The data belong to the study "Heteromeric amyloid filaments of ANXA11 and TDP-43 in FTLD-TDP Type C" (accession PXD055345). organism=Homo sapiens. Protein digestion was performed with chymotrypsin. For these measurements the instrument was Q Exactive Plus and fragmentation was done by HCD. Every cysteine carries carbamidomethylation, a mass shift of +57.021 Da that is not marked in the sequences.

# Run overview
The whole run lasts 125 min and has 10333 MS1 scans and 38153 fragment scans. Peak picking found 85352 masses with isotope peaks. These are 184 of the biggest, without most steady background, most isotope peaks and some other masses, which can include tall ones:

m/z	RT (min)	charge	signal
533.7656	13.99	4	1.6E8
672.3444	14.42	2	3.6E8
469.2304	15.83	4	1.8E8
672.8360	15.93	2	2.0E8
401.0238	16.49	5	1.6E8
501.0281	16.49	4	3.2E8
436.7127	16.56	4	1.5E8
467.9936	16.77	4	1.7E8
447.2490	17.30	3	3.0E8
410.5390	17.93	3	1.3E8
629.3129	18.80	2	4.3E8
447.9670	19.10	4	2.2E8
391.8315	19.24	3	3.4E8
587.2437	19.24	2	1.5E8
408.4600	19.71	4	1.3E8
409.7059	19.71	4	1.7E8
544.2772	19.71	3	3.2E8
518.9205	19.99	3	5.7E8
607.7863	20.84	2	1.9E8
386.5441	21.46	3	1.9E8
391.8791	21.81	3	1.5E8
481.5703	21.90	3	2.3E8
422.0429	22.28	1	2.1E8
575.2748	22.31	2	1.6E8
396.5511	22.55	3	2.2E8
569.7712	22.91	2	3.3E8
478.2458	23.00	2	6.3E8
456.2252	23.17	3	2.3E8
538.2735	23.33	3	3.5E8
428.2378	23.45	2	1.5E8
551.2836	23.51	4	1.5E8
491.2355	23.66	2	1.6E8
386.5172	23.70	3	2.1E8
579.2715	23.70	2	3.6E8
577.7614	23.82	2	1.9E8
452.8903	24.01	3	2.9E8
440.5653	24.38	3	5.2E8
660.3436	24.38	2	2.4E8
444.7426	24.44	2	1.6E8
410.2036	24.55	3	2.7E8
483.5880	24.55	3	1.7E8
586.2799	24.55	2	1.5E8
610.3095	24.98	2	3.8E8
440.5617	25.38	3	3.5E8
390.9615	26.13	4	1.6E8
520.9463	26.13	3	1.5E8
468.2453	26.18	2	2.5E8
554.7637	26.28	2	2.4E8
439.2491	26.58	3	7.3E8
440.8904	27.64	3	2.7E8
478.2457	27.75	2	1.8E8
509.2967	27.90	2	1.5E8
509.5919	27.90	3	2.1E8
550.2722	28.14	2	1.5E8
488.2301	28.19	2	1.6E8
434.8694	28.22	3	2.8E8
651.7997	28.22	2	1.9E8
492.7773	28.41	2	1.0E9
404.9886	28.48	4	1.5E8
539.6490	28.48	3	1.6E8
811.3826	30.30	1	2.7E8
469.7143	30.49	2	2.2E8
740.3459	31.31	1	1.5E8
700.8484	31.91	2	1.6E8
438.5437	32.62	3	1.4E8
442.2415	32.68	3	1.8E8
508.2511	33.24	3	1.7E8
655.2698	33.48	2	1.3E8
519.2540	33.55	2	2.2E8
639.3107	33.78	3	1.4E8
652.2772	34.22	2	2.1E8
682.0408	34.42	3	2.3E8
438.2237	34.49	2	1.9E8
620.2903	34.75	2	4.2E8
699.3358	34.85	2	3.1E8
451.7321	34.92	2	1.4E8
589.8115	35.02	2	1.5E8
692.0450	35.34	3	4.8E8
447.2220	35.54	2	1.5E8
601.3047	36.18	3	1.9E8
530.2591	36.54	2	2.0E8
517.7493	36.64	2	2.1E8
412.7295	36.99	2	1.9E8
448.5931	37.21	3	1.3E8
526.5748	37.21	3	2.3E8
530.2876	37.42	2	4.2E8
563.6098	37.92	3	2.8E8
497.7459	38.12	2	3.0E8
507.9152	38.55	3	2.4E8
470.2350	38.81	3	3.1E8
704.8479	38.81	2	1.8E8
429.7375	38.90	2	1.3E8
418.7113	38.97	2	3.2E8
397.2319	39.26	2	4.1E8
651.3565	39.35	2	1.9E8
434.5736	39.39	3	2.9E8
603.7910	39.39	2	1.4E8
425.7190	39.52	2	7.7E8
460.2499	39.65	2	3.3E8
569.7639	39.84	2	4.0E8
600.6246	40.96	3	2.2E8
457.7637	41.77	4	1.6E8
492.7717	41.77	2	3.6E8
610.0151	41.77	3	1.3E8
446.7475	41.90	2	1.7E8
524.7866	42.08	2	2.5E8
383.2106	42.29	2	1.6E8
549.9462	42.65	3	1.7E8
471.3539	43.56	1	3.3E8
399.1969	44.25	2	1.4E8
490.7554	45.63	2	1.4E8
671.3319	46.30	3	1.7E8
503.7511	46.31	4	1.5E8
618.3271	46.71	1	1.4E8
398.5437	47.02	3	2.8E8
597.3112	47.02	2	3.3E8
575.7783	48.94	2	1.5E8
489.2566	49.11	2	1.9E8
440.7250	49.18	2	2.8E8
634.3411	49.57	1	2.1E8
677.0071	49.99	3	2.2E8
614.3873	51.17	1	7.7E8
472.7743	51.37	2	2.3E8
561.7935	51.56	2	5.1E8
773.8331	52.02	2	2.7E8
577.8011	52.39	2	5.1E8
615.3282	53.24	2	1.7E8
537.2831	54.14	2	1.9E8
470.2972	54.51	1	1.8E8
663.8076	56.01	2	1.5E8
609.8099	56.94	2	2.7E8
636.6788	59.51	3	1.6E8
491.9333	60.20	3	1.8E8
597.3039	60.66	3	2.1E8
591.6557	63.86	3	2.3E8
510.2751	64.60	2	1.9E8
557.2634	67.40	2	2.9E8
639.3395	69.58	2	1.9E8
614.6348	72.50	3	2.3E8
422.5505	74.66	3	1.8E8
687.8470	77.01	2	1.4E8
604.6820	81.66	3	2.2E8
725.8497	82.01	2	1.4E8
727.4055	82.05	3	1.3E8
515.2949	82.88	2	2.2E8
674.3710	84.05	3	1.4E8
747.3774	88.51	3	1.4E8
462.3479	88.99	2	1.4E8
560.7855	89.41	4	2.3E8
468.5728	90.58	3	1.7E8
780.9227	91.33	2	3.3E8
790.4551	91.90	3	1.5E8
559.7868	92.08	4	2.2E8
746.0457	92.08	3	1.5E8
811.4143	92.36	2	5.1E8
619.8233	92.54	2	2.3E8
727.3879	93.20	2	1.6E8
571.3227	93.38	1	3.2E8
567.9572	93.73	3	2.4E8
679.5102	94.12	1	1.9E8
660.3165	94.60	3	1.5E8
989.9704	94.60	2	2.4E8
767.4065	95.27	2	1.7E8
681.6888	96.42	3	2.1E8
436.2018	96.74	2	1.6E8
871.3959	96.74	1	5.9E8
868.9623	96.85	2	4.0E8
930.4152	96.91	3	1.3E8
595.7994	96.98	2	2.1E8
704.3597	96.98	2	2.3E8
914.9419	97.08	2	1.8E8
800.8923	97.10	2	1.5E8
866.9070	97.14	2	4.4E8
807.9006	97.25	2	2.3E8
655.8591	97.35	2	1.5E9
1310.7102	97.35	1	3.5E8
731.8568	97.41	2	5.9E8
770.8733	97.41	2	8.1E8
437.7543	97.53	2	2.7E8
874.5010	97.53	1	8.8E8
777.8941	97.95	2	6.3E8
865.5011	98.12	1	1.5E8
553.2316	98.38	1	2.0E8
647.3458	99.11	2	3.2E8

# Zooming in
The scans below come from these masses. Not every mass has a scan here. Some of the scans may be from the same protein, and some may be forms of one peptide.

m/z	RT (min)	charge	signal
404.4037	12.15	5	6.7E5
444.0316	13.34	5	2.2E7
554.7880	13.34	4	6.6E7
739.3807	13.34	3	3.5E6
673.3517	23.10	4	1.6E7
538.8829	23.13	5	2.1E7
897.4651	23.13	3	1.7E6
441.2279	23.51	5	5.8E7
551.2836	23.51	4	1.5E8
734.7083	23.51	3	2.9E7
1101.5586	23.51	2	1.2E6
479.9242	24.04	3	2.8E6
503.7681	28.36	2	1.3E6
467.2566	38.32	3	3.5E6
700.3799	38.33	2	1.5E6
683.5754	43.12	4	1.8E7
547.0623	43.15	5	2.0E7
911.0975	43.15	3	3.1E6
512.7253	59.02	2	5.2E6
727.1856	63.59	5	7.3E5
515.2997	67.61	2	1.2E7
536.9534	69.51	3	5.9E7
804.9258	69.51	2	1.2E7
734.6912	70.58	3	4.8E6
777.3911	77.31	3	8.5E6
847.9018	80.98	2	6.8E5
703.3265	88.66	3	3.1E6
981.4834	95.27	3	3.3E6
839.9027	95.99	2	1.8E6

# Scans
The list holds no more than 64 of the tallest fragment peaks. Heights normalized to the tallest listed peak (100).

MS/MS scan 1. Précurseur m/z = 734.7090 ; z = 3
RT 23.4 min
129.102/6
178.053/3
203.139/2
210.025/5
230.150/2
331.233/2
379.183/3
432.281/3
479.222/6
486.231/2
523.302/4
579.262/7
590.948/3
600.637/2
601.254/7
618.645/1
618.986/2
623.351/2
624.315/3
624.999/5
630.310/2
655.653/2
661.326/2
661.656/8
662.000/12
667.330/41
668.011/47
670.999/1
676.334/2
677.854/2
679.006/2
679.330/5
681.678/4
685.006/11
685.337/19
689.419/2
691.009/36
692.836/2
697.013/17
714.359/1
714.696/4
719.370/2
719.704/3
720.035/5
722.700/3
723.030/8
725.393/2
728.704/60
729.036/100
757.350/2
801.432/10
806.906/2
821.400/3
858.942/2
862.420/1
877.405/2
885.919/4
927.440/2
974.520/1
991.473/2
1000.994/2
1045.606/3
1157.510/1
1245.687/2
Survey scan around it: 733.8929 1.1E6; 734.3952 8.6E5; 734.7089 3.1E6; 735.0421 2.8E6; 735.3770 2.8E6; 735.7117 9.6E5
Proposed sequence: AEERDRAEAEAREKETKAL (99%)
Marked peaks: 203.139 y2, 230.150 internal-TK, 331.233 y3, 379.183 b6++, 432.281 y4, 479.222 b8++, 486.231 b4, 523.302 y9++, 579.262 b10++, 601.254 b5, 623.351 y11++, 624.999 y16+++, 668.011 y17+++, 689.419 y6, 692.836 b12++, 728.704 precursor-H2O+++, 729.036 precursor-NH3+++, 757.350 b6, 801.432 y14++, 821.400 b14++, 858.942 y15++, 877.405 b15-NH3++, 885.919 b15++, 927.440 b16-H2O++, 991.473 b17-H2O++, 1045.606 y9, 1157.510 b10, 1245.687 y11

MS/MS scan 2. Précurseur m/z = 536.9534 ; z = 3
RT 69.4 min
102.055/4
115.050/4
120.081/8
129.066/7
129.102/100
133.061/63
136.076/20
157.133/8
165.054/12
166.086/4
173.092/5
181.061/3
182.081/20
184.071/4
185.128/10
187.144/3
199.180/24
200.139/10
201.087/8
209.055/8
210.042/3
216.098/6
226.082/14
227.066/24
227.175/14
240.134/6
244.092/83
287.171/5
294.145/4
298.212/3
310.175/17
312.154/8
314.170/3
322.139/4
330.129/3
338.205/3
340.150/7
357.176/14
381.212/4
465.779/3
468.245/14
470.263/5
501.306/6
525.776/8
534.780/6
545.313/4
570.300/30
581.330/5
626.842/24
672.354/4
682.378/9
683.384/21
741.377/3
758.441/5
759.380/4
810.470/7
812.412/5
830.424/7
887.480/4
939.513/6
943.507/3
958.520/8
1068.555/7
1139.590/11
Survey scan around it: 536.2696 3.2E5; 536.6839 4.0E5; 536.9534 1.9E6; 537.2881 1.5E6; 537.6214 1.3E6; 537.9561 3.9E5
Proposed sequence: DQLLAEEKTISAKY (99%)
Marked peaks: 102.055 E immonium, 136.076 Y immonium, 157.133 internal-LA-CO, 173.092 internal-AE-CO, 182.081 y1, 185.128 internal-LA, 199.180 internal-LL-CO, 200.139 internal-AK, 201.087 internal-AE, 216.098 a2, 226.082 b2-H2O, 227.066 b2-NH3, 227.175 internal-LL, 244.092 b2, 287.171 internal-SAK, 298.212 internal-LLA, 310.175 y2, 314.170 internal-LAE, 330.129 internal-AEE, 340.150 b3-NH3, 357.176 b3, 381.212 y3, 468.245 y4, 470.263 b4, 525.776 y9-H2O++, 534.780 y9++, 570.300 y10++, 581.330 y5, 626.842 y11++, 682.378 y6, 683.384 y12++, 810.470 y7, 939.513 y8, 1068.555 y9, 1139.590 y10

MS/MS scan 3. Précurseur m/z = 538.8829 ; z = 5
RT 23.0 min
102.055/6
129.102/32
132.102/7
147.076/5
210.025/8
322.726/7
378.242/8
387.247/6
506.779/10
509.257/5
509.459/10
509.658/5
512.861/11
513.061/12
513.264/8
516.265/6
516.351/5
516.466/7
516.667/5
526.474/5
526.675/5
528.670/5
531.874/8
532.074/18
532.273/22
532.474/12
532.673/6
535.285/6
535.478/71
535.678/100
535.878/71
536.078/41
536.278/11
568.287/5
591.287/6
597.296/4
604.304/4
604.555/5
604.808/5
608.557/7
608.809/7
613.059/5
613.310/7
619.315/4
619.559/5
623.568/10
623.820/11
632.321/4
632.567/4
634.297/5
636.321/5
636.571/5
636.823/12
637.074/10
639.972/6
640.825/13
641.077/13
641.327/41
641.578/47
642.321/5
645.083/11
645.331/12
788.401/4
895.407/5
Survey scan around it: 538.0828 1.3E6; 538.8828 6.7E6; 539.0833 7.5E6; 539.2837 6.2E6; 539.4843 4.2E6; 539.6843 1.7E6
Proposed sequence: KAQFERDLQGRDEQSEEKKKQL (90%)
Marked peaks: 102.055 E immonium, 132.102 y1, 322.726 y5++, 378.242 y6-H2O++, 387.247 y6++, 513.264 y21^5, 516.351 y4, 535.285 precursor-H2O^5, 535.478 precursor-NH3^5, 535.678 precursor-NH3^5 isotope, 535.878 precursor-NH3^5 2nd isotope, 536.078 precursor-NH3^5 3rd isotope, 604.304 b5, 639.972 b16+++, 788.401 y19+++

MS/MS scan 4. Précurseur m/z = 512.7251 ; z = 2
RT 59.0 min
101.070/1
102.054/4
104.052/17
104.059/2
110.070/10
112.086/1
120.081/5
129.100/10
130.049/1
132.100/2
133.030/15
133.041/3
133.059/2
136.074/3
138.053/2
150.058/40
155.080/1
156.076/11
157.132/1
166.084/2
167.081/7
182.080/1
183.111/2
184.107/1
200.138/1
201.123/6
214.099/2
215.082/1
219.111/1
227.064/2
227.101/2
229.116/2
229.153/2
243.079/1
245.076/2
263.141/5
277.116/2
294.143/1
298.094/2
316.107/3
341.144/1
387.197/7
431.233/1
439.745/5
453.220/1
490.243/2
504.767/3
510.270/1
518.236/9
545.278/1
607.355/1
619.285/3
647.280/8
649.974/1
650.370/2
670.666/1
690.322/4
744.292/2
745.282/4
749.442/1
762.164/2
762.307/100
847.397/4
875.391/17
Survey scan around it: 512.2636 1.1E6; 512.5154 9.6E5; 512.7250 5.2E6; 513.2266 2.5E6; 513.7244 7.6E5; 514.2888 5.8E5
Proposed sequence: RTEMEDLM (99%)
Marked peaks: 102.054 E immonium, 104.052 M immonium, 112.086 R-NH3 immonium, 150.058 y1, 201.123 internal-DL-CO, 227.064 internal-ED-H2O, 229.116 internal-DL, 245.076 internal-ED, 263.141 y2, 387.197 b3, 490.243 a4, 518.236 b4, 619.285 a5, 647.280 b5, 744.292 b6-H2O, 745.282 b6-NH3, 762.307 b6, 847.397 a7, 875.391 b7

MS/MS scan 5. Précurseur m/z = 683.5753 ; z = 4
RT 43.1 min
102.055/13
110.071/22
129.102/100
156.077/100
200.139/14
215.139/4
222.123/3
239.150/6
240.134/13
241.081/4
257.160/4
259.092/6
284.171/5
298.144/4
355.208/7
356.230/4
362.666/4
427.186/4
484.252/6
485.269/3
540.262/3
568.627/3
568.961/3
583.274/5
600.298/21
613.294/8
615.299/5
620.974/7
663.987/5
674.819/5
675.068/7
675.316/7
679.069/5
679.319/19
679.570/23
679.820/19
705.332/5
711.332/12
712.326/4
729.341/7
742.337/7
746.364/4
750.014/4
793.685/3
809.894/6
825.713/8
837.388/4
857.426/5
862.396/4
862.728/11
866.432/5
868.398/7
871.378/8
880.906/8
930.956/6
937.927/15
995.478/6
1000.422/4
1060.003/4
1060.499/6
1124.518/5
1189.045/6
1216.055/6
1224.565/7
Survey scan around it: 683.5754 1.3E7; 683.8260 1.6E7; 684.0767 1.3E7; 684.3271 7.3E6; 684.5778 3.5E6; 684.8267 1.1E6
Proposed sequence: KQVEDEKNSFREQLEEEEEAKH (99%)
Marked peaks: 102.055 E immonium, 110.071 H immonium, 156.077 y1, 200.139 internal-AK, 239.150 b2-H2O, 240.134 b2-NH3, 241.081 internal-EE-H2O, 257.160 b2, 259.092 internal-EE, 284.171 y2, 298.144 y5-H2O++, 355.208 y3, 356.230 b3, 362.666 y6-H2O++, 427.186 y7-H2O++, 484.252 y4, 485.269 b4, 540.262 b13+++, 583.274 b5-NH3, 600.298 b5, 613.294 y5, 620.974 b15+++, 663.987 b16+++, 679.069 precursor-H2O++++, 679.319 precursor-NH3++++, 679.570 precursor-NH3++++ isotope, 679.820 precursor-NH3++++ 2nd isotope, 711.332 y17+++, 729.341 b6, 742.337 y6, 750.014 b18+++, 809.894 b13++, 825.713 y20+++, 837.388 y13++, 866.432 b14++, 868.398 y21+++, 871.378 y7, 880.906 y14++, 930.956 b15++, 937.927 y15++, 995.478 b16++, 1000.422 y8, 1060.003 b17++, 1060.499 b17++ isotope, 1124.518 b18++, 1189.045 b19++, 1216.055 b20-NH3++, 1224.565 b20++

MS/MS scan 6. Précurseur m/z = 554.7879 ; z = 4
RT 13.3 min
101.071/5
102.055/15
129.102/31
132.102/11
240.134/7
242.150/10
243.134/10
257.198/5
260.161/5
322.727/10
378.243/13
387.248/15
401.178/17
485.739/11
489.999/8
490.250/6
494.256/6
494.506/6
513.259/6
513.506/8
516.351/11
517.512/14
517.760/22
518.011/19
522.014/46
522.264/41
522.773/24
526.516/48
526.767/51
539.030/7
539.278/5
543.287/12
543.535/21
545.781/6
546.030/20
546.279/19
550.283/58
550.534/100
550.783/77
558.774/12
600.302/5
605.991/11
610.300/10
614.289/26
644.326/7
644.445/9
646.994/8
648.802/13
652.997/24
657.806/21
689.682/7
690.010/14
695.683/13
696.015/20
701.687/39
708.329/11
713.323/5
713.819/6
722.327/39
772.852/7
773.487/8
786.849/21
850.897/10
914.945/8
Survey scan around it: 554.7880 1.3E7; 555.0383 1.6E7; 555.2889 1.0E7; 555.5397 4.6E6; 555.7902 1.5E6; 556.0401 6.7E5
Compared with scan 3, this peptide measures about 474.26 Da lighter. Recurring here: scan 3's y1, y4, y5++ and y6++.
Proposed sequence: ERDLQGRDEQSEEKKKQL (99%)
Marked peaks: 101.071 Q immonium, 102.055 a1, 132.102 y1, 242.150 y2-H2O, 243.134 y2-NH3, 257.198 internal-KK, 260.161 y2, 322.727 y5++, 378.243 y6-H2O++, 387.248 y6++, 401.178 b3, 485.739 b8++, 516.351 y4, 550.283 precursor-H2O++++, 550.534 precursor-NH3++++, 550.783 precursor-NH3++++ isotope, 605.991 y15+++, 610.300 b15+++, 614.289 b10++, 644.445 y5, 648.802 b11-H2O++, 652.997 b16+++, 657.806 b11++, 695.683 b17+++, 696.015 b17+++ isotope, 713.323 b12-H2O++, 713.819 b12-NH3++, 722.327 b12++, 773.487 y6, 786.849 b13++, 850.897 b14++, 914.945 b15++

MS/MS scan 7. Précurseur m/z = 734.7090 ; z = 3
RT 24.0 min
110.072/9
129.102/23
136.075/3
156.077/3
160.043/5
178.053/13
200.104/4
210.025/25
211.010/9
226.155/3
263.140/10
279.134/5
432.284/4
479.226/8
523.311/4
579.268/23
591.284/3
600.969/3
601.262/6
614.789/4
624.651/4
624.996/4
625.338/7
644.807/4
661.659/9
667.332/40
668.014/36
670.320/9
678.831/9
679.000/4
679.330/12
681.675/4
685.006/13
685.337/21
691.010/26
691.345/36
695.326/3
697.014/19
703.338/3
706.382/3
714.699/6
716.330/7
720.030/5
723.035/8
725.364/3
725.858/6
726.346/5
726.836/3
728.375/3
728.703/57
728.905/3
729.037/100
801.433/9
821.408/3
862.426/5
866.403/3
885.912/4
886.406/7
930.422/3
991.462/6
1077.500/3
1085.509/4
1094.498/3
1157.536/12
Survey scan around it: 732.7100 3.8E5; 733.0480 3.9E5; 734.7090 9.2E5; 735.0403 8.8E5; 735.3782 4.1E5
The same precursor as scan 1. Recurring here: scan 1's b8++, b10, b10++, b14++, b15++, y4, y9++ and y14++.
Proposed sequence: AEERDRAEAEAREKETKAL (90%)
Marked peaks: 432.284 y4, 479.226 b8++, 523.311 y9++, 579.268 b10++, 601.262 b5, 614.789 b11++, 728.703 precursor-H2O+++, 729.037 precursor-NH3+++, 801.433 y14++, 821.408 b14++, 885.912 b15++, 886.406 b15++ isotope, 1157.536 b10

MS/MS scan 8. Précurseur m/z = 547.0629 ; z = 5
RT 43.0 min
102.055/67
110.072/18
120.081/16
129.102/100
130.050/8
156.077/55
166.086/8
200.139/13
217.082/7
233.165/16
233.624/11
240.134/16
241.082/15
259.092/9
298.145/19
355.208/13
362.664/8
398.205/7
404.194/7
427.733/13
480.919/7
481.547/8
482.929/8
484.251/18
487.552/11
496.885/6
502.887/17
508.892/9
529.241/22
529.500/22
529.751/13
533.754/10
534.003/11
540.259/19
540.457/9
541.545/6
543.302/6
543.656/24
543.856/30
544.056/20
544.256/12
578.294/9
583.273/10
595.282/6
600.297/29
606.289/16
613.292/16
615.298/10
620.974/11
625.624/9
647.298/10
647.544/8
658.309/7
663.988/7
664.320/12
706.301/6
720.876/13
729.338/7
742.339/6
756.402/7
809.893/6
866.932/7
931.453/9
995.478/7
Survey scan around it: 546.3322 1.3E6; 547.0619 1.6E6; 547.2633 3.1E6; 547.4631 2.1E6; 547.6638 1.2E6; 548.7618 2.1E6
Same neutral mass as scan 5, in a different charge state and at about the same time. Recurring here: scan 5's b15+++, b16++, b16+++, y1, y3, y4, y5 and y6.
Proposed sequence: KQVEDEKNSFREQLEEEEEAKH (99%)
Marked peaks: 102.055 E immonium, 110.072 H immonium, 120.081 b2-H2O++, 156.077 y1, 233.624 y4-H2O++, 240.134 b2-NH3, 298.145 y5-H2O++, 355.208 y3, 362.664 y6-H2O++, 484.251 y4, 543.656 precursor-NH3^5, 543.856 precursor-NH3^5 isotope, 544.056 precursor-NH3^5 2nd isotope, 544.256 precursor-NH3^5 3rd isotope, 583.273 b5-NH3, 595.282 y5-H2O, 600.297 b5, 613.292 y5, 620.974 b15+++, 625.624 y15+++, 663.988 b16+++, 664.320 b16+++ isotope, 729.338 b6, 742.339 y6, 809.893 b13++, 995.478 b16++

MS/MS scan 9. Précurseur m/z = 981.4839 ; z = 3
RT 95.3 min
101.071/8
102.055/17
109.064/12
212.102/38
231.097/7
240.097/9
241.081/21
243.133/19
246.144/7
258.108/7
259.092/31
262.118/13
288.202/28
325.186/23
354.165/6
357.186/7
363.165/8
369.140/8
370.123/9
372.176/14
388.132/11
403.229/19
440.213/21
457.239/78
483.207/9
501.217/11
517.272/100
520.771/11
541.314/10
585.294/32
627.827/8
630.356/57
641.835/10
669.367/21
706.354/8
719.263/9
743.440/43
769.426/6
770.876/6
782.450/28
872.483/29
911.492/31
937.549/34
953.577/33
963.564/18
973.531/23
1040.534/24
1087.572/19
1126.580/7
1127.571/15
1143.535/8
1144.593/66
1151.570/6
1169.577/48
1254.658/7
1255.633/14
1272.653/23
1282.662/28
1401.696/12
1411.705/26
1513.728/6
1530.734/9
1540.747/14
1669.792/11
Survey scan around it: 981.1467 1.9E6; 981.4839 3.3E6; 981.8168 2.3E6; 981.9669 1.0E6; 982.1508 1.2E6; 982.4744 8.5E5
Proposed sequence: EARIAQLEEELEEEQGNTELINDRL as its M+1 isotope (99%)
Marked peaks: 101.071 Q immonium, 102.055 a1, 231.097 internal-TE, 240.097 internal-EQ-H2O, 241.081 internal-EE-H2O, 243.133 internal-LE, 258.108 internal-EQ, 259.092 internal-EE, 288.202 y2, 354.165 internal-LEE-H2O, 357.186 b3, 370.123 internal-EEE-H2O, 372.176 internal-LEE, 388.132 internal-EEE, 403.229 y3, 501.217 internal-LEEE, 517.272 y4, 520.771 b9++, 585.294 b10++, 627.827 y11-H2O++, 630.356 y5, 641.835 b11++, 669.367 b6, 706.354 b12++, 743.440 y6, 770.876 b13++, 782.450 b7, 872.483 y7, 911.492 b8, 973.531 y8, 1040.534 b9, 1087.572 y9, 1126.580 y10-H2O, 1127.571 y10-NH3, 1144.593 y10, 1151.570 b10-H2O, 1169.577 b10, 1254.658 a11, 1255.633 y11-NH3, 1272.653 y11, 1282.662 b11, 1401.696 y12, 1411.705 b12, 1530.734 y13, 1540.747 b13, 1669.792 b14

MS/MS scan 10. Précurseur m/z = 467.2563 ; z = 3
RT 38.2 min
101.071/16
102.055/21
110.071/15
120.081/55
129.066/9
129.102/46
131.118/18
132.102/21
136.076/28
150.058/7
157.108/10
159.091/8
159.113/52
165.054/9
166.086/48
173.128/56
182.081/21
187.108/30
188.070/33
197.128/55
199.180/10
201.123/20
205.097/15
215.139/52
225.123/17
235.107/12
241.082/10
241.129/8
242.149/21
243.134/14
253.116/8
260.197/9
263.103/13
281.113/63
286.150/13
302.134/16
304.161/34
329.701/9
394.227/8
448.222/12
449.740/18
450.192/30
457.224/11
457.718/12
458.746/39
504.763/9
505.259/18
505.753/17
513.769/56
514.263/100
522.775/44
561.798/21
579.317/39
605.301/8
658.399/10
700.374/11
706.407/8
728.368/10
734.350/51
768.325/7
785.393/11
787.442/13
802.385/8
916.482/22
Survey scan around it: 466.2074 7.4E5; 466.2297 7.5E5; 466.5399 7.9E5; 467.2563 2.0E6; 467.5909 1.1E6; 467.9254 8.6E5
Proposed sequence: ELLQEENRQKL (99%)
Marked peaks: 101.071 Q immonium, 102.055 a1, 132.102 y1, 215.139 a2, 225.123 b2-H2O, 243.134 b2, 260.197 y2, 329.701 y5++, 394.227 y6++, 449.740 y7-H2O++, 458.746 y7++, 513.769 y8-H2O++, 514.263 y8-NH3++, 522.775 y8++, 579.317 y9++, 658.399 y5, 787.442 y6, 916.482 y7

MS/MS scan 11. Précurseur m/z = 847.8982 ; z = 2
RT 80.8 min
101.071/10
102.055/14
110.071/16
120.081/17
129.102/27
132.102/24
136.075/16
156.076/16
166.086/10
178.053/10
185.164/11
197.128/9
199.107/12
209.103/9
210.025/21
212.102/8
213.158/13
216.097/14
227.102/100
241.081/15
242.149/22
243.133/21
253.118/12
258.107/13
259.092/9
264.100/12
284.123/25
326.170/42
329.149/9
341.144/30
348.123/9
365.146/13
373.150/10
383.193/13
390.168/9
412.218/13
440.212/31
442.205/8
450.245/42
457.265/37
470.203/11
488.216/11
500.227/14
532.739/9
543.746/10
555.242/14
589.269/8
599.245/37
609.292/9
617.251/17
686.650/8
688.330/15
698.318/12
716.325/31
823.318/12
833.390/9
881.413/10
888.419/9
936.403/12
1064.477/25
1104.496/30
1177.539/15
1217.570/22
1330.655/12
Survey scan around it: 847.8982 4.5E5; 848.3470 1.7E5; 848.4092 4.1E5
Proposed sequence: KSMEAEM(+15.99)IQLQEEL (50%); or KSM(+15.99)EAEMIQLQEEL (40%)
Marked peaks for the first candidate: 101.071 Q immonium, 102.055 E immonium, 132.102 y1, 199.107 b2-NH3, 243.133 y2-H2O, 500.227 y4-H2O, 532.739 b9++, 589.269 b10++, 823.318 b7, 936.403 b8, 1064.477 b9, 1177.539 b10
Likely also present: HAQIPPEDSEIITNM (2+), giving 209.103 b2, 264.100 y2, 365.146 y3, 450.245 b4, 1217.570 b11, 1330.655 b12

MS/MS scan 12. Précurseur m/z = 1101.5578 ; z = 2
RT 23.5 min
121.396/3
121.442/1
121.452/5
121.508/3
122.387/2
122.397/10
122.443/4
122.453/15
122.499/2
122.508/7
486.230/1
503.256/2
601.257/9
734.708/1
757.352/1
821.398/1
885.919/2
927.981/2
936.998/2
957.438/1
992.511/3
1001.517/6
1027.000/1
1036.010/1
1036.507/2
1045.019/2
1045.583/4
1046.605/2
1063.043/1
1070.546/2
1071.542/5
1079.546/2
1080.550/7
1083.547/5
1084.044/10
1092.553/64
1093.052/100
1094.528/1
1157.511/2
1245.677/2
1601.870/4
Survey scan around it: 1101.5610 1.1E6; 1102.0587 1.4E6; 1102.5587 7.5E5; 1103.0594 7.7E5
Same neutral mass as scan 1, in a different charge state and at about the same time. Recurring here: scan 1's b4, b5, b6, b10, b14++, b15++ and y11.
Proposed sequence: AEERDRAEAEAREKETKAL (99%)
Marked peaks: 486.230 b4, 601.257 b5, 757.352 b6, 821.398 b14++, 885.919 b15++, 927.981 y16-H2O++, 936.998 y16++, 957.438 b8, 992.511 y17-H2O++, 1001.517 y17++, 1027.000 b18-H2O++, 1036.010 b18++, 1036.507 b18++ isotope, 1092.553 precursor-H2O++, 1093.052 precursor-NH3++, 1157.511 b10, 1245.677 y11, 1601.870 y14

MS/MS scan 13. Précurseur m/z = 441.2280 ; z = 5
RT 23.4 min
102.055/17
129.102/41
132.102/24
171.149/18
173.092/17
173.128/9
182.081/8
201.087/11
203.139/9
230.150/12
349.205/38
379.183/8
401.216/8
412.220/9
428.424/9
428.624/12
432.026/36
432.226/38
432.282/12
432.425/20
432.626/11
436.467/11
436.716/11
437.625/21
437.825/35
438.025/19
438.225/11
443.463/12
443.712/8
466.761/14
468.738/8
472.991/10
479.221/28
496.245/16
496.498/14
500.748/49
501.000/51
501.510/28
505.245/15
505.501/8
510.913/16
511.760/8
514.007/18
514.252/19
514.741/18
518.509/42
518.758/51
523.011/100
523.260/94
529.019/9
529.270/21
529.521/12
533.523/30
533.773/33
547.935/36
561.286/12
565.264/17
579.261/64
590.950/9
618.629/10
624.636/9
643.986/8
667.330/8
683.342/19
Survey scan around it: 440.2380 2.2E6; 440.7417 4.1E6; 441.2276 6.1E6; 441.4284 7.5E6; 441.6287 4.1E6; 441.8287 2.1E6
The same neutral mass as scan 1, in a different charge state and at about the same time. Shared peaks include scan 1's b6++, b8++, b10++, y2 and y4.
Proposed sequence: AEERDRAEAEAREKETKAL (99%)
Marked peaks: 102.055 E immonium, 132.102 y1, 173.092 a2, 201.087 b2, 203.139 y2, 349.205 y9+++, 379.183 b6++, 432.282 y4, 437.625 precursor-H2O^5, 437.825 precursor-NH3^5, 438.025 precursor-NH3^5 isotope, 438.225 precursor-NH3^5 2nd isotope, 479.221 b8++, 514.741 b9++, 547.935 b14+++, 579.261 b10++, 590.950 b15+++, 624.636 b16+++, 667.330 b17+++

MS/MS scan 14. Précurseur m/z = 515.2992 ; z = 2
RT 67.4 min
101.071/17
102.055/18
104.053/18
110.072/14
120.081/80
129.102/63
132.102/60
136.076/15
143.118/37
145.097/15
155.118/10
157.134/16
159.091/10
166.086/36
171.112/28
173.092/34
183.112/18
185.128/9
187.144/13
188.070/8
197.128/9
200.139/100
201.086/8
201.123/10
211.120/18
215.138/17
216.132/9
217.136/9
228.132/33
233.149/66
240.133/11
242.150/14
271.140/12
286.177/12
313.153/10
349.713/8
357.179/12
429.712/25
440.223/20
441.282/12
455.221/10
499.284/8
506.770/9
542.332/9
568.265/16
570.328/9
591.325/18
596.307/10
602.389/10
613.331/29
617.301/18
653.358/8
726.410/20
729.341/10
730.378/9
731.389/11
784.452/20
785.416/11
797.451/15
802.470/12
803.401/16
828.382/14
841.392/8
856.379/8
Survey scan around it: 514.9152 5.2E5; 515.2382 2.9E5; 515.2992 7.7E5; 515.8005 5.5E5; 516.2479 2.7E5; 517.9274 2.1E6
Proposed sequence: NLEKQIATL (99%)
Marked peaks: 101.071 Q immonium, 102.055 E immonium, 132.102 y1, 200.139 a2, 215.138 y2-H2O, 228.132 b2, 233.149 y2, 286.177 y3-H2O, 357.179 b3, 441.282 internal-KQIA, 499.284 internal-LEKQ, 596.307 b5-NH3, 613.331 b5, 726.410 b6, 784.452 y7-H2O, 797.451 b7, 802.470 y7

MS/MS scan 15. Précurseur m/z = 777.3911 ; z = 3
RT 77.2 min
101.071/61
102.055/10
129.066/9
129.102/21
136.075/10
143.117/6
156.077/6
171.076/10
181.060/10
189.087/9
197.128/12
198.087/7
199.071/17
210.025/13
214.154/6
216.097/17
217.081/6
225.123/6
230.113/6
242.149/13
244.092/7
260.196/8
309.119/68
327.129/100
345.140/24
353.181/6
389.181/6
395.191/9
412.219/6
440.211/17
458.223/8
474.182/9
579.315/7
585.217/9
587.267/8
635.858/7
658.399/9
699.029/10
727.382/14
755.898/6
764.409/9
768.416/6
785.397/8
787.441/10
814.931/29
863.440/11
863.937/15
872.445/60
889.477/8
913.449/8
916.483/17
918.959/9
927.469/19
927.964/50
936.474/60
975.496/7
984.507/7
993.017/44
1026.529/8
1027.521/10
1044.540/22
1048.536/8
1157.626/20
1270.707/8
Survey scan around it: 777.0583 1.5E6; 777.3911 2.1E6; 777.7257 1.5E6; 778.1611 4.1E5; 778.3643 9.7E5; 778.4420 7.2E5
Proposed sequence: ESQLQDTQELLQEENRQKL as its M+1 isotope (99%)
Marked peaks: 101.071 Q immonium, 102.055 a1, 189.087 a2, 198.087 internal-SQ-H2O, 199.071 b2-H2O, 214.154 internal-QL-CO, 216.097 internal-SQ, 217.081 b2, 230.113 internal-TQ, 242.149 internal-QL, 244.092 internal-QD, 260.196 y2, 327.129 b3-H2O, 345.140 b3, 440.211 b4-H2O, 458.223 b4, 474.182 internal-DTQE, 579.315 y9++, 635.858 y10++, 658.399 y5, 755.898 y12-NH3++, 764.409 y12++, 787.441 y6, 814.931 y13++, 863.440 y14-H2O++, 863.937 y14-NH3++, 872.445 y14++, 916.483 y7, 927.469 y15-H2O++, 927.964 y15-NH3++, 936.474 y15++, 984.507 y16-NH3++, 993.017 y16++, 1026.529 y8-H2O, 1027.521 y8-NH3, 1044.540 y8, 1048.536 y17-NH3++, 1157.626 y9, 1270.707 y10

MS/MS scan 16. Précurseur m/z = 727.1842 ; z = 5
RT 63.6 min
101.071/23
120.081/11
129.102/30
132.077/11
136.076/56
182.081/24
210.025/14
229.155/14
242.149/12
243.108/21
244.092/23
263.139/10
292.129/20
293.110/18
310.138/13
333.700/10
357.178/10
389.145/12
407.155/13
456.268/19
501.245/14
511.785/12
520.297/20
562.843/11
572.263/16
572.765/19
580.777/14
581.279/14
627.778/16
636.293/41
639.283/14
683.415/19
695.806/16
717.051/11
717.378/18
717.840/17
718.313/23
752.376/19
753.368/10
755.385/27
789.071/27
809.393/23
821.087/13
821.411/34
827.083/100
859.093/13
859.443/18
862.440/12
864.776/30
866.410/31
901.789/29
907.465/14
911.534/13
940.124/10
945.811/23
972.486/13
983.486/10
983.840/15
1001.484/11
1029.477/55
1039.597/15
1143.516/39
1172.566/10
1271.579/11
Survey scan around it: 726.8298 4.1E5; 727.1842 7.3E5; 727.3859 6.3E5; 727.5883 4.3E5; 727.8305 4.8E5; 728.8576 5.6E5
Proposed sequence: KKANLQIDQINTDLN(+0.98)LERSHAQKNENARQQL (20%); or KKANLQIDQIN(+0.98)TDLNLERSHAQKNENARQQL (15%); or KKANLQIDQINTDLNLERSHAQKNENARQQL as its M+1 isotope (15%); or KKANLQIDQINTDLNLERSHAQ(+0.98)KNENARQQL (5%)
Marked peaks for the first candidate: 101.071 Q immonium, 129.102 b2++, 242.149 y2-H2O, 333.700 b6-NH3++, 456.268 b8++, 511.785 b9-NH3++, 520.297 b9++, 683.415 b6, 717.378 y18+++, 753.368 y13-H2O++, 911.534 b8, 972.486 y8, 983.840 y25+++, 1039.597 b9

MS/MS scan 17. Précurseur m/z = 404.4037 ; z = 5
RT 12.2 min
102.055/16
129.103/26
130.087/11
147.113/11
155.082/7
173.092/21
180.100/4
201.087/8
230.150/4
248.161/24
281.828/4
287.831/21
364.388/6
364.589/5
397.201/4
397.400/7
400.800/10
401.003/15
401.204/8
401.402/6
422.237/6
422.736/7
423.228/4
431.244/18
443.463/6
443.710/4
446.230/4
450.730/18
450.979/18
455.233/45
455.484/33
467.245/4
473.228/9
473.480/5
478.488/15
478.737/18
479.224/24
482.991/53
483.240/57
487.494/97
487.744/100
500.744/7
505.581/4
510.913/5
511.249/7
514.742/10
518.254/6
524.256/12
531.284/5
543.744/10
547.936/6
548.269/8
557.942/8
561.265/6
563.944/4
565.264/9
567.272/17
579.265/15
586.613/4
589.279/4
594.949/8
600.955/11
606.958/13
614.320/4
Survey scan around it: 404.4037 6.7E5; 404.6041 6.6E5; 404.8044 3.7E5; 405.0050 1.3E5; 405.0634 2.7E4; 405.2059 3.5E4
Against scan 13, this peptide measures about 184.12 Da lighter. The peaks in common include that scan's b2, b8++, b9++, b10++ and b14+++. Shifted by that mass, divided by the ion's charge: that scan's y4 to 248.161 (y2 here), y9+++ to 287.831 (y7+++ here).
Proposed sequence: AEERDRAEAEAREKETK (90%)
Marked peaks: 102.055 E immonium, 129.103 y1-H2O, 130.087 y1-NH3, 147.113 y1, 173.092 a2, 180.100 y3-H2O++, 201.087 b2, 230.150 y2-H2O, 248.161 y2, 287.831 y7+++, 364.388 y15^5, 364.589 y15^5 isotope, 400.800 precursor-H2O^5, 401.003 precursor-NH3^5, 401.204 precursor-NH3^5 isotope, 401.402 precursor-NH3^5 2nd isotope, 422.237 y7-H2O++, 431.244 y7++, 479.224 b8++, 514.742 b9++, 531.284 y9++, 547.936 b14+++, 548.269 b14+++ isotope, 579.265 b10++

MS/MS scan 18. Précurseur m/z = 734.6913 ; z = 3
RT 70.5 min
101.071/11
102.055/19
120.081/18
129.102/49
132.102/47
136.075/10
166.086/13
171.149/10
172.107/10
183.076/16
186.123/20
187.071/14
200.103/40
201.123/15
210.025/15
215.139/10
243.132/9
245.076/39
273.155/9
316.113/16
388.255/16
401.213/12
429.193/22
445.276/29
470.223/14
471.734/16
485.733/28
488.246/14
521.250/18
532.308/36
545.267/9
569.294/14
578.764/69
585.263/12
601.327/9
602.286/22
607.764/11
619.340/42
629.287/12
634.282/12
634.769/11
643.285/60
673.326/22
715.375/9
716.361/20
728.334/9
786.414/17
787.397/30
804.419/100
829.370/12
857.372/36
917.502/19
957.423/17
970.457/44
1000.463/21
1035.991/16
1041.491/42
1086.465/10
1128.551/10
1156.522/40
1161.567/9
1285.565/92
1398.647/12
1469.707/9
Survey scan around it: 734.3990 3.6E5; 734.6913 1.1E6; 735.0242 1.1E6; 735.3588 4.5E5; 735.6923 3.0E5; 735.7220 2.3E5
Proposed sequence: AQQERDELADEIANSSGKGAL (99%)
Marked peaks: 101.071 Q immonium, 102.055 E immonium, 132.102 y1, 172.107 a2, 183.076 b2-NH3, 186.123 internal-GK, 187.071 internal-AD, 200.103 b2, 215.139 internal-EL-CO, 243.132 internal-EL, 245.076 internal-DE, 273.155 internal-SGK, 316.113 internal-ADE, 388.255 y4, 429.193 b7++, 445.276 y5, 485.733 b8++, 521.250 b9++, 532.308 y6, 578.764 b10++, 601.327 y7-H2O, 619.340 y7, 634.282 b11-H2O++, 634.769 b11-NH3++, 643.285 b11++, 715.375 y8-H2O, 716.361 y8-NH3, 728.334 b6, 786.414 y9-H2O, 787.397 y9-NH3, 804.419 y9, 857.372 b7, 917.502 y10, 970.457 b8, 1000.463 b19++, 1035.991 b20++, 1041.491 b9, 1156.522 b10, 1161.567 y12, 1285.565 b11, 1398.647 b12

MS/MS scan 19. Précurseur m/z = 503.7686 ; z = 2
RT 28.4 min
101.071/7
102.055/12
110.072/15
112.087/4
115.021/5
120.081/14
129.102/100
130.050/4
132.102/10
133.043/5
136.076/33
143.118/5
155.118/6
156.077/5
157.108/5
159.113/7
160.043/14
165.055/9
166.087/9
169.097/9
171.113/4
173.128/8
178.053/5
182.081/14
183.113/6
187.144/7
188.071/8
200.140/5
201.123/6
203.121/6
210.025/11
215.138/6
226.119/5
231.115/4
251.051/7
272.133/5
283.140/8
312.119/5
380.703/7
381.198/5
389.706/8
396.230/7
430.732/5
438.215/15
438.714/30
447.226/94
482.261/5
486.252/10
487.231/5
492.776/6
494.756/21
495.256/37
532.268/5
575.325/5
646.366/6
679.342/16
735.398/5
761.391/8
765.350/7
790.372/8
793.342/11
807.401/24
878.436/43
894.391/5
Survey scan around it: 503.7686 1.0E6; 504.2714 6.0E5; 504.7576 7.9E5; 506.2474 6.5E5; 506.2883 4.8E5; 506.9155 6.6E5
Proposed sequence: KAQFERDL (99%)
Marked peaks: 101.071 Q immonium, 102.055 E immonium, 112.087 R-NH3 immonium, 120.081 F immonium, 132.102 y1, 183.113 b2-NH3, 200.140 b2, 380.703 b6++, 438.215 b7++, 494.756 precursor-H2O++, 495.256 precursor-NH3++, 532.268 y4, 679.342 y5, 790.372 y6-NH3, 807.401 y6, 878.436 y7

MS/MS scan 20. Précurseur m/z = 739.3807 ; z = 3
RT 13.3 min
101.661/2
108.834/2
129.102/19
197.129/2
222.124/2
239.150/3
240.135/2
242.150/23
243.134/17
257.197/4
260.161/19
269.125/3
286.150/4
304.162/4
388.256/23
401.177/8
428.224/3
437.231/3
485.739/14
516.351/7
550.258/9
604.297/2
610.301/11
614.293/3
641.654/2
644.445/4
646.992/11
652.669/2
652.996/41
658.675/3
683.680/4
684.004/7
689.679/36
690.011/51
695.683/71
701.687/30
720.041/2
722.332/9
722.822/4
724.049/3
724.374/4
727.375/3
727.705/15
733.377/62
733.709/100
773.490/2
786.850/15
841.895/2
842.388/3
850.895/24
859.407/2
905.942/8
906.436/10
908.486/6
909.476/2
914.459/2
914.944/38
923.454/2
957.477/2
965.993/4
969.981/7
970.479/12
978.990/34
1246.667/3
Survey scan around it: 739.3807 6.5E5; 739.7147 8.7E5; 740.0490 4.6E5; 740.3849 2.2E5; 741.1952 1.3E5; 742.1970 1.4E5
The same neutral mass as scan 6, at another charge and at about the same time. The peaks in common include that scan's b12++, b13++, b14++, b15++, y2, y4, y5 and y6.
Proposed sequence: ERDLQGRDEQSEEKKKQL (99%)
Marked peaks: 242.150 y2-H2O, 243.134 y2-NH3, 257.197 internal-KK, 260.161 y2, 269.125 b2-NH3, 286.150 b2, 388.256 y3, 401.177 b3, 428.224 b7++, 485.739 b8++, 516.351 y4, 550.258 b9++, 614.293 b10++, 644.445 y5, 722.332 b12++, 733.377 precursor-H2O+++, 733.709 precursor-NH3+++, 773.490 y6, 786.850 b13++, 841.895 b14-H2O++, 842.388 b14-NH3++, 850.895 b14++, 905.942 b15-H2O++, 906.436 b15-NH3++, 908.486 y15++, 914.944 b15++, 957.477 y16-NH3++, 965.993 y16++, 969.981 b16-H2O++, 970.479 b8, 978.990 b16++, 1246.667 y10

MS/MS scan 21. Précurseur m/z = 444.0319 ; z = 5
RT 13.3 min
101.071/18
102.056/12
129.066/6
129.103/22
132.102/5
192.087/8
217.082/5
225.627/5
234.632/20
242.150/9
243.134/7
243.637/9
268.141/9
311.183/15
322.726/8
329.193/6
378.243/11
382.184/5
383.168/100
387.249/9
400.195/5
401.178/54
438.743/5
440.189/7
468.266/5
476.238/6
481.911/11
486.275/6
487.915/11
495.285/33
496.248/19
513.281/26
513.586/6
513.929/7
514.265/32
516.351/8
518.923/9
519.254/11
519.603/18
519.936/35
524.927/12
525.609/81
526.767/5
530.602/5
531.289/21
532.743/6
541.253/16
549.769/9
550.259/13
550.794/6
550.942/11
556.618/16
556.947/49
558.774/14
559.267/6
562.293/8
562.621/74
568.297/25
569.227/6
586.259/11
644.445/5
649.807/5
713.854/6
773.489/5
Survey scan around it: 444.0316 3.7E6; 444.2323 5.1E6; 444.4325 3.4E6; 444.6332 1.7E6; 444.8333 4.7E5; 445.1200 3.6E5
The same neutral mass as scan 6, in a different charge state and at about the same time. Recurring here: scan 6's b3, y1, y4, y5, y5++, y6 and y6++.
Proposed sequence: ERDLQGRDEQSEEKKKQL (99%)
Marked peaks: 101.071 Q immonium, 102.056 a1, 132.102 y1, 192.087 b3-H2O++, 217.082 internal-SE, 242.150 y2-H2O, 243.134 y2-NH3, 268.141 b2-H2O, 322.726 y5++, 378.243 y6-H2O++, 383.168 b3-H2O, 387.249 y6++, 401.178 b3, 486.275 y8-H2O++, 495.285 y8++, 496.248 b4-H2O, 513.281 internal-RDLQ, 514.265 b4, 516.351 y4, 525.609 y13+++, 541.253 b9-H2O++, 550.259 b9++, 568.297 y14+++, 644.445 y5, 773.489 y6

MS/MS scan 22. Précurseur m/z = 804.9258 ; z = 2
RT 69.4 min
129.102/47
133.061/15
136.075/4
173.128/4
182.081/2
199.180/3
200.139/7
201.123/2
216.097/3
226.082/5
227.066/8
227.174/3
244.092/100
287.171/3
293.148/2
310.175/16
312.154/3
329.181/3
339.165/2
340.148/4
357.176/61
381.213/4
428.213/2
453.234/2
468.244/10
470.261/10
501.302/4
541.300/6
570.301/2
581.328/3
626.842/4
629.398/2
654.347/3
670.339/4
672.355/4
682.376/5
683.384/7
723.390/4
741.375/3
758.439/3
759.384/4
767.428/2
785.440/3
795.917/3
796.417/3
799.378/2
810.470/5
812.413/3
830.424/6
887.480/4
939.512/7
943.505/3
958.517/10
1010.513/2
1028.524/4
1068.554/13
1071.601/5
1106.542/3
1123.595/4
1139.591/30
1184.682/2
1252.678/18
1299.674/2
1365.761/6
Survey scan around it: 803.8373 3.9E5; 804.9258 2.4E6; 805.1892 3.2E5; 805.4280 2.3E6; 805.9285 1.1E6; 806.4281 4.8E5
The same neutral mass as scan 2, at another charge and at about the same time. The peaks in common include scan 2's y6, y7, y8, y9, y10, y10++, y11++ and y12++.
Proposed sequence: DQLLAEEKTISAKY (99%)
Marked peaks: 136.075 Y immonium, 173.128 internal-IS-CO, 182.081 y1, 199.180 internal-LL-CO, 200.139 internal-AK, 201.123 internal-IS, 216.097 a2, 226.082 b2-H2O, 227.066 b2-NH3, 227.174 internal-LL, 244.092 b2, 287.171 internal-SAK, 293.148 y2-NH3, 310.175 y2, 329.181 a3, 339.165 b3-H2O, 340.148 b3-NH3, 357.176 b3, 381.213 y3, 453.234 b4-NH3, 468.244 y4, 470.261 b4, 541.300 b5, 570.301 y10++, 581.328 y5, 626.842 y11++, 670.339 b6, 682.376 y6, 683.384 y12++, 795.917 precursor-H2O++, 796.417 precursor-NH3++, 799.378 b7, 810.470 y7, 939.512 y8, 1010.513 b9-H2O, 1028.524 b9, 1068.554 y9, 1123.595 b10-H2O, 1139.591 y10, 1252.678 y11, 1299.674 b12, 1365.761 y12

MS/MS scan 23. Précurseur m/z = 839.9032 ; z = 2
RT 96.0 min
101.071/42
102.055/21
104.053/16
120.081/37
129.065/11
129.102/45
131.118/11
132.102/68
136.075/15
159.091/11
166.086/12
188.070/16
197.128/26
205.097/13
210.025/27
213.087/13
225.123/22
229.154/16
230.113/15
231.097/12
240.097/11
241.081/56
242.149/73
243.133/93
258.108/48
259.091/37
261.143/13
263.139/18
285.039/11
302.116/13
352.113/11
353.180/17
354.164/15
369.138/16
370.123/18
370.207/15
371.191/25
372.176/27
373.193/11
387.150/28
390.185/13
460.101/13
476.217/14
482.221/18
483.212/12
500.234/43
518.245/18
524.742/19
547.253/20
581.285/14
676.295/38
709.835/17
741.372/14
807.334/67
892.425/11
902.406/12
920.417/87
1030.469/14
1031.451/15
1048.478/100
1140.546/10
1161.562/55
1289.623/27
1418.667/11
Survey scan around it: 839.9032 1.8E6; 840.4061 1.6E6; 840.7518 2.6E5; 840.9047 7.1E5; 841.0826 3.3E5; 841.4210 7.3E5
Proposed sequence: KSMEAEMIQLQEEL (99%)
Marked peaks: 101.071 Q immonium, 102.055 E immonium, 104.053 M immonium, 132.102 y1, 230.113 internal-QE-CO, 231.097 internal-EE-CO, 240.097 internal-QE-H2O, 241.081 internal-EE-H2O, 242.149 internal-IQ, 243.133 y2-H2O, 258.108 internal-QE, 259.091 internal-EE, 261.143 y2, 353.180 internal-LQE-H2O, 369.138 internal-QEE-H2O, 370.207 internal-QLQ, 371.191 internal-LQE, 372.176 y3-H2O, 387.150 internal-QEE, 390.185 y3, 476.217 b4, 500.234 y4-H2O, 518.245 y4, 524.742 b9++, 547.253 b5, 581.285 b10++, 676.295 b6, 709.835 b12++, 741.372 y6-H2O, 807.334 b7, 892.425 a8, 902.406 b8-H2O, 920.417 b8, 1030.469 b9-H2O, 1031.451 b9-NH3, 1048.478 b9, 1161.562 b10, 1289.623 b11, 1418.667 b12

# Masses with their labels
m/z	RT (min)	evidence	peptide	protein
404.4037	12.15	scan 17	AEERDRAEAEAREKETK	MYH9 (or a close relative)
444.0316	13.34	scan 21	ERDLQGRDEQSEEKKKQL	MYH9
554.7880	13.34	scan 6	ERDLQGRDEQSEEKKKQL	MYH9
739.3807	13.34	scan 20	ERDLQGRDEQSEEKKKQL	MYH9
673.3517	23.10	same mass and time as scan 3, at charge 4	KAQFERDLQGRDEQSEEKKKQL	MYH9
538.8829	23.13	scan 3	KAQFERDLQGRDEQSEEKKKQL	MYH9
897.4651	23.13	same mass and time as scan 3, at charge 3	KAQFERDLQGRDEQSEEKKKQL	MYH9
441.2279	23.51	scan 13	AEERDRAEAEAREKETKAL	MYH9 (or a close relative)
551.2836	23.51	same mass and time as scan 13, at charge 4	AEERDRAEAEAREKETKAL	MYH9 (or a close relative)
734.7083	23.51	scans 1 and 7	AEERDRAEAEAREKETKAL	MYH9 (or a close relative)
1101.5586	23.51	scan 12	AEERDRAEAEAREKETKAL	MYH9 (or a close relative)
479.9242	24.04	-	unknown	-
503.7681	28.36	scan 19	KAQFERDL	MYH9 (or a close relative)
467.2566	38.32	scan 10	ELLQEENRQKL	MYH9
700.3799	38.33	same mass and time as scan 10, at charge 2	ELLQEENRQKL	MYH9
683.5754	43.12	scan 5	KQVEDEKNSFREQLEEEEEAKH	MYH9
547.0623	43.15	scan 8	KQVEDEKNSFREQLEEEEEAKH	MYH9
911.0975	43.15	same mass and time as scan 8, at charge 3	KQVEDEKNSFREQLEEEEEAKH	MYH9
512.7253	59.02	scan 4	RTEMEDLM	MYH9
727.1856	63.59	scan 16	KKANLQIDQINTDLN(+0.98)LERSHAQKNENARQQL (only a guess)	MYH9, if the peptide is right
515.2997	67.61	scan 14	NLEKQIATL	MYH9
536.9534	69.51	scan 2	DQLLAEEKTISAKY	MYH9
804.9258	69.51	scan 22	DQLLAEEKTISAKY	MYH9
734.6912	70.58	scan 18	AQQERDELADEIANSSGKGAL	MYH9
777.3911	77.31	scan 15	ESQLQDTQELLQEENRQKL as its M+1 isotope	MYH9
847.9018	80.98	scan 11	KSMEAEM(+15.99)IQLQEEL (site uncertain)	MYH9
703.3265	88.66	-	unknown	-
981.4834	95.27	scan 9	EARIAQLEEELEEEQGNTELINDRL as its M+1 isotope	MYH9
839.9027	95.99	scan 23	KSMEAEMIQLQEEL	MYH9

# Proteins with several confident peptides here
- Scans 1, 2, 3, 4, 5, 6, 7, 8, 9, 10, 11, 12, 13, 14, 15, 17, 18, 19, 20, 21, 22 and 23: 14 peptides of Myosin-9 (MYH9, P35579). These scans cover residues 1307-1325, 1332-1362, 1447-1479, 1503-1510, 1566-1587, 1676-1689, 1699-1719 and 1728-1752 of its 1960 residues. 3 of the peptides could also come from a close relative. Scan 16 may belong here too.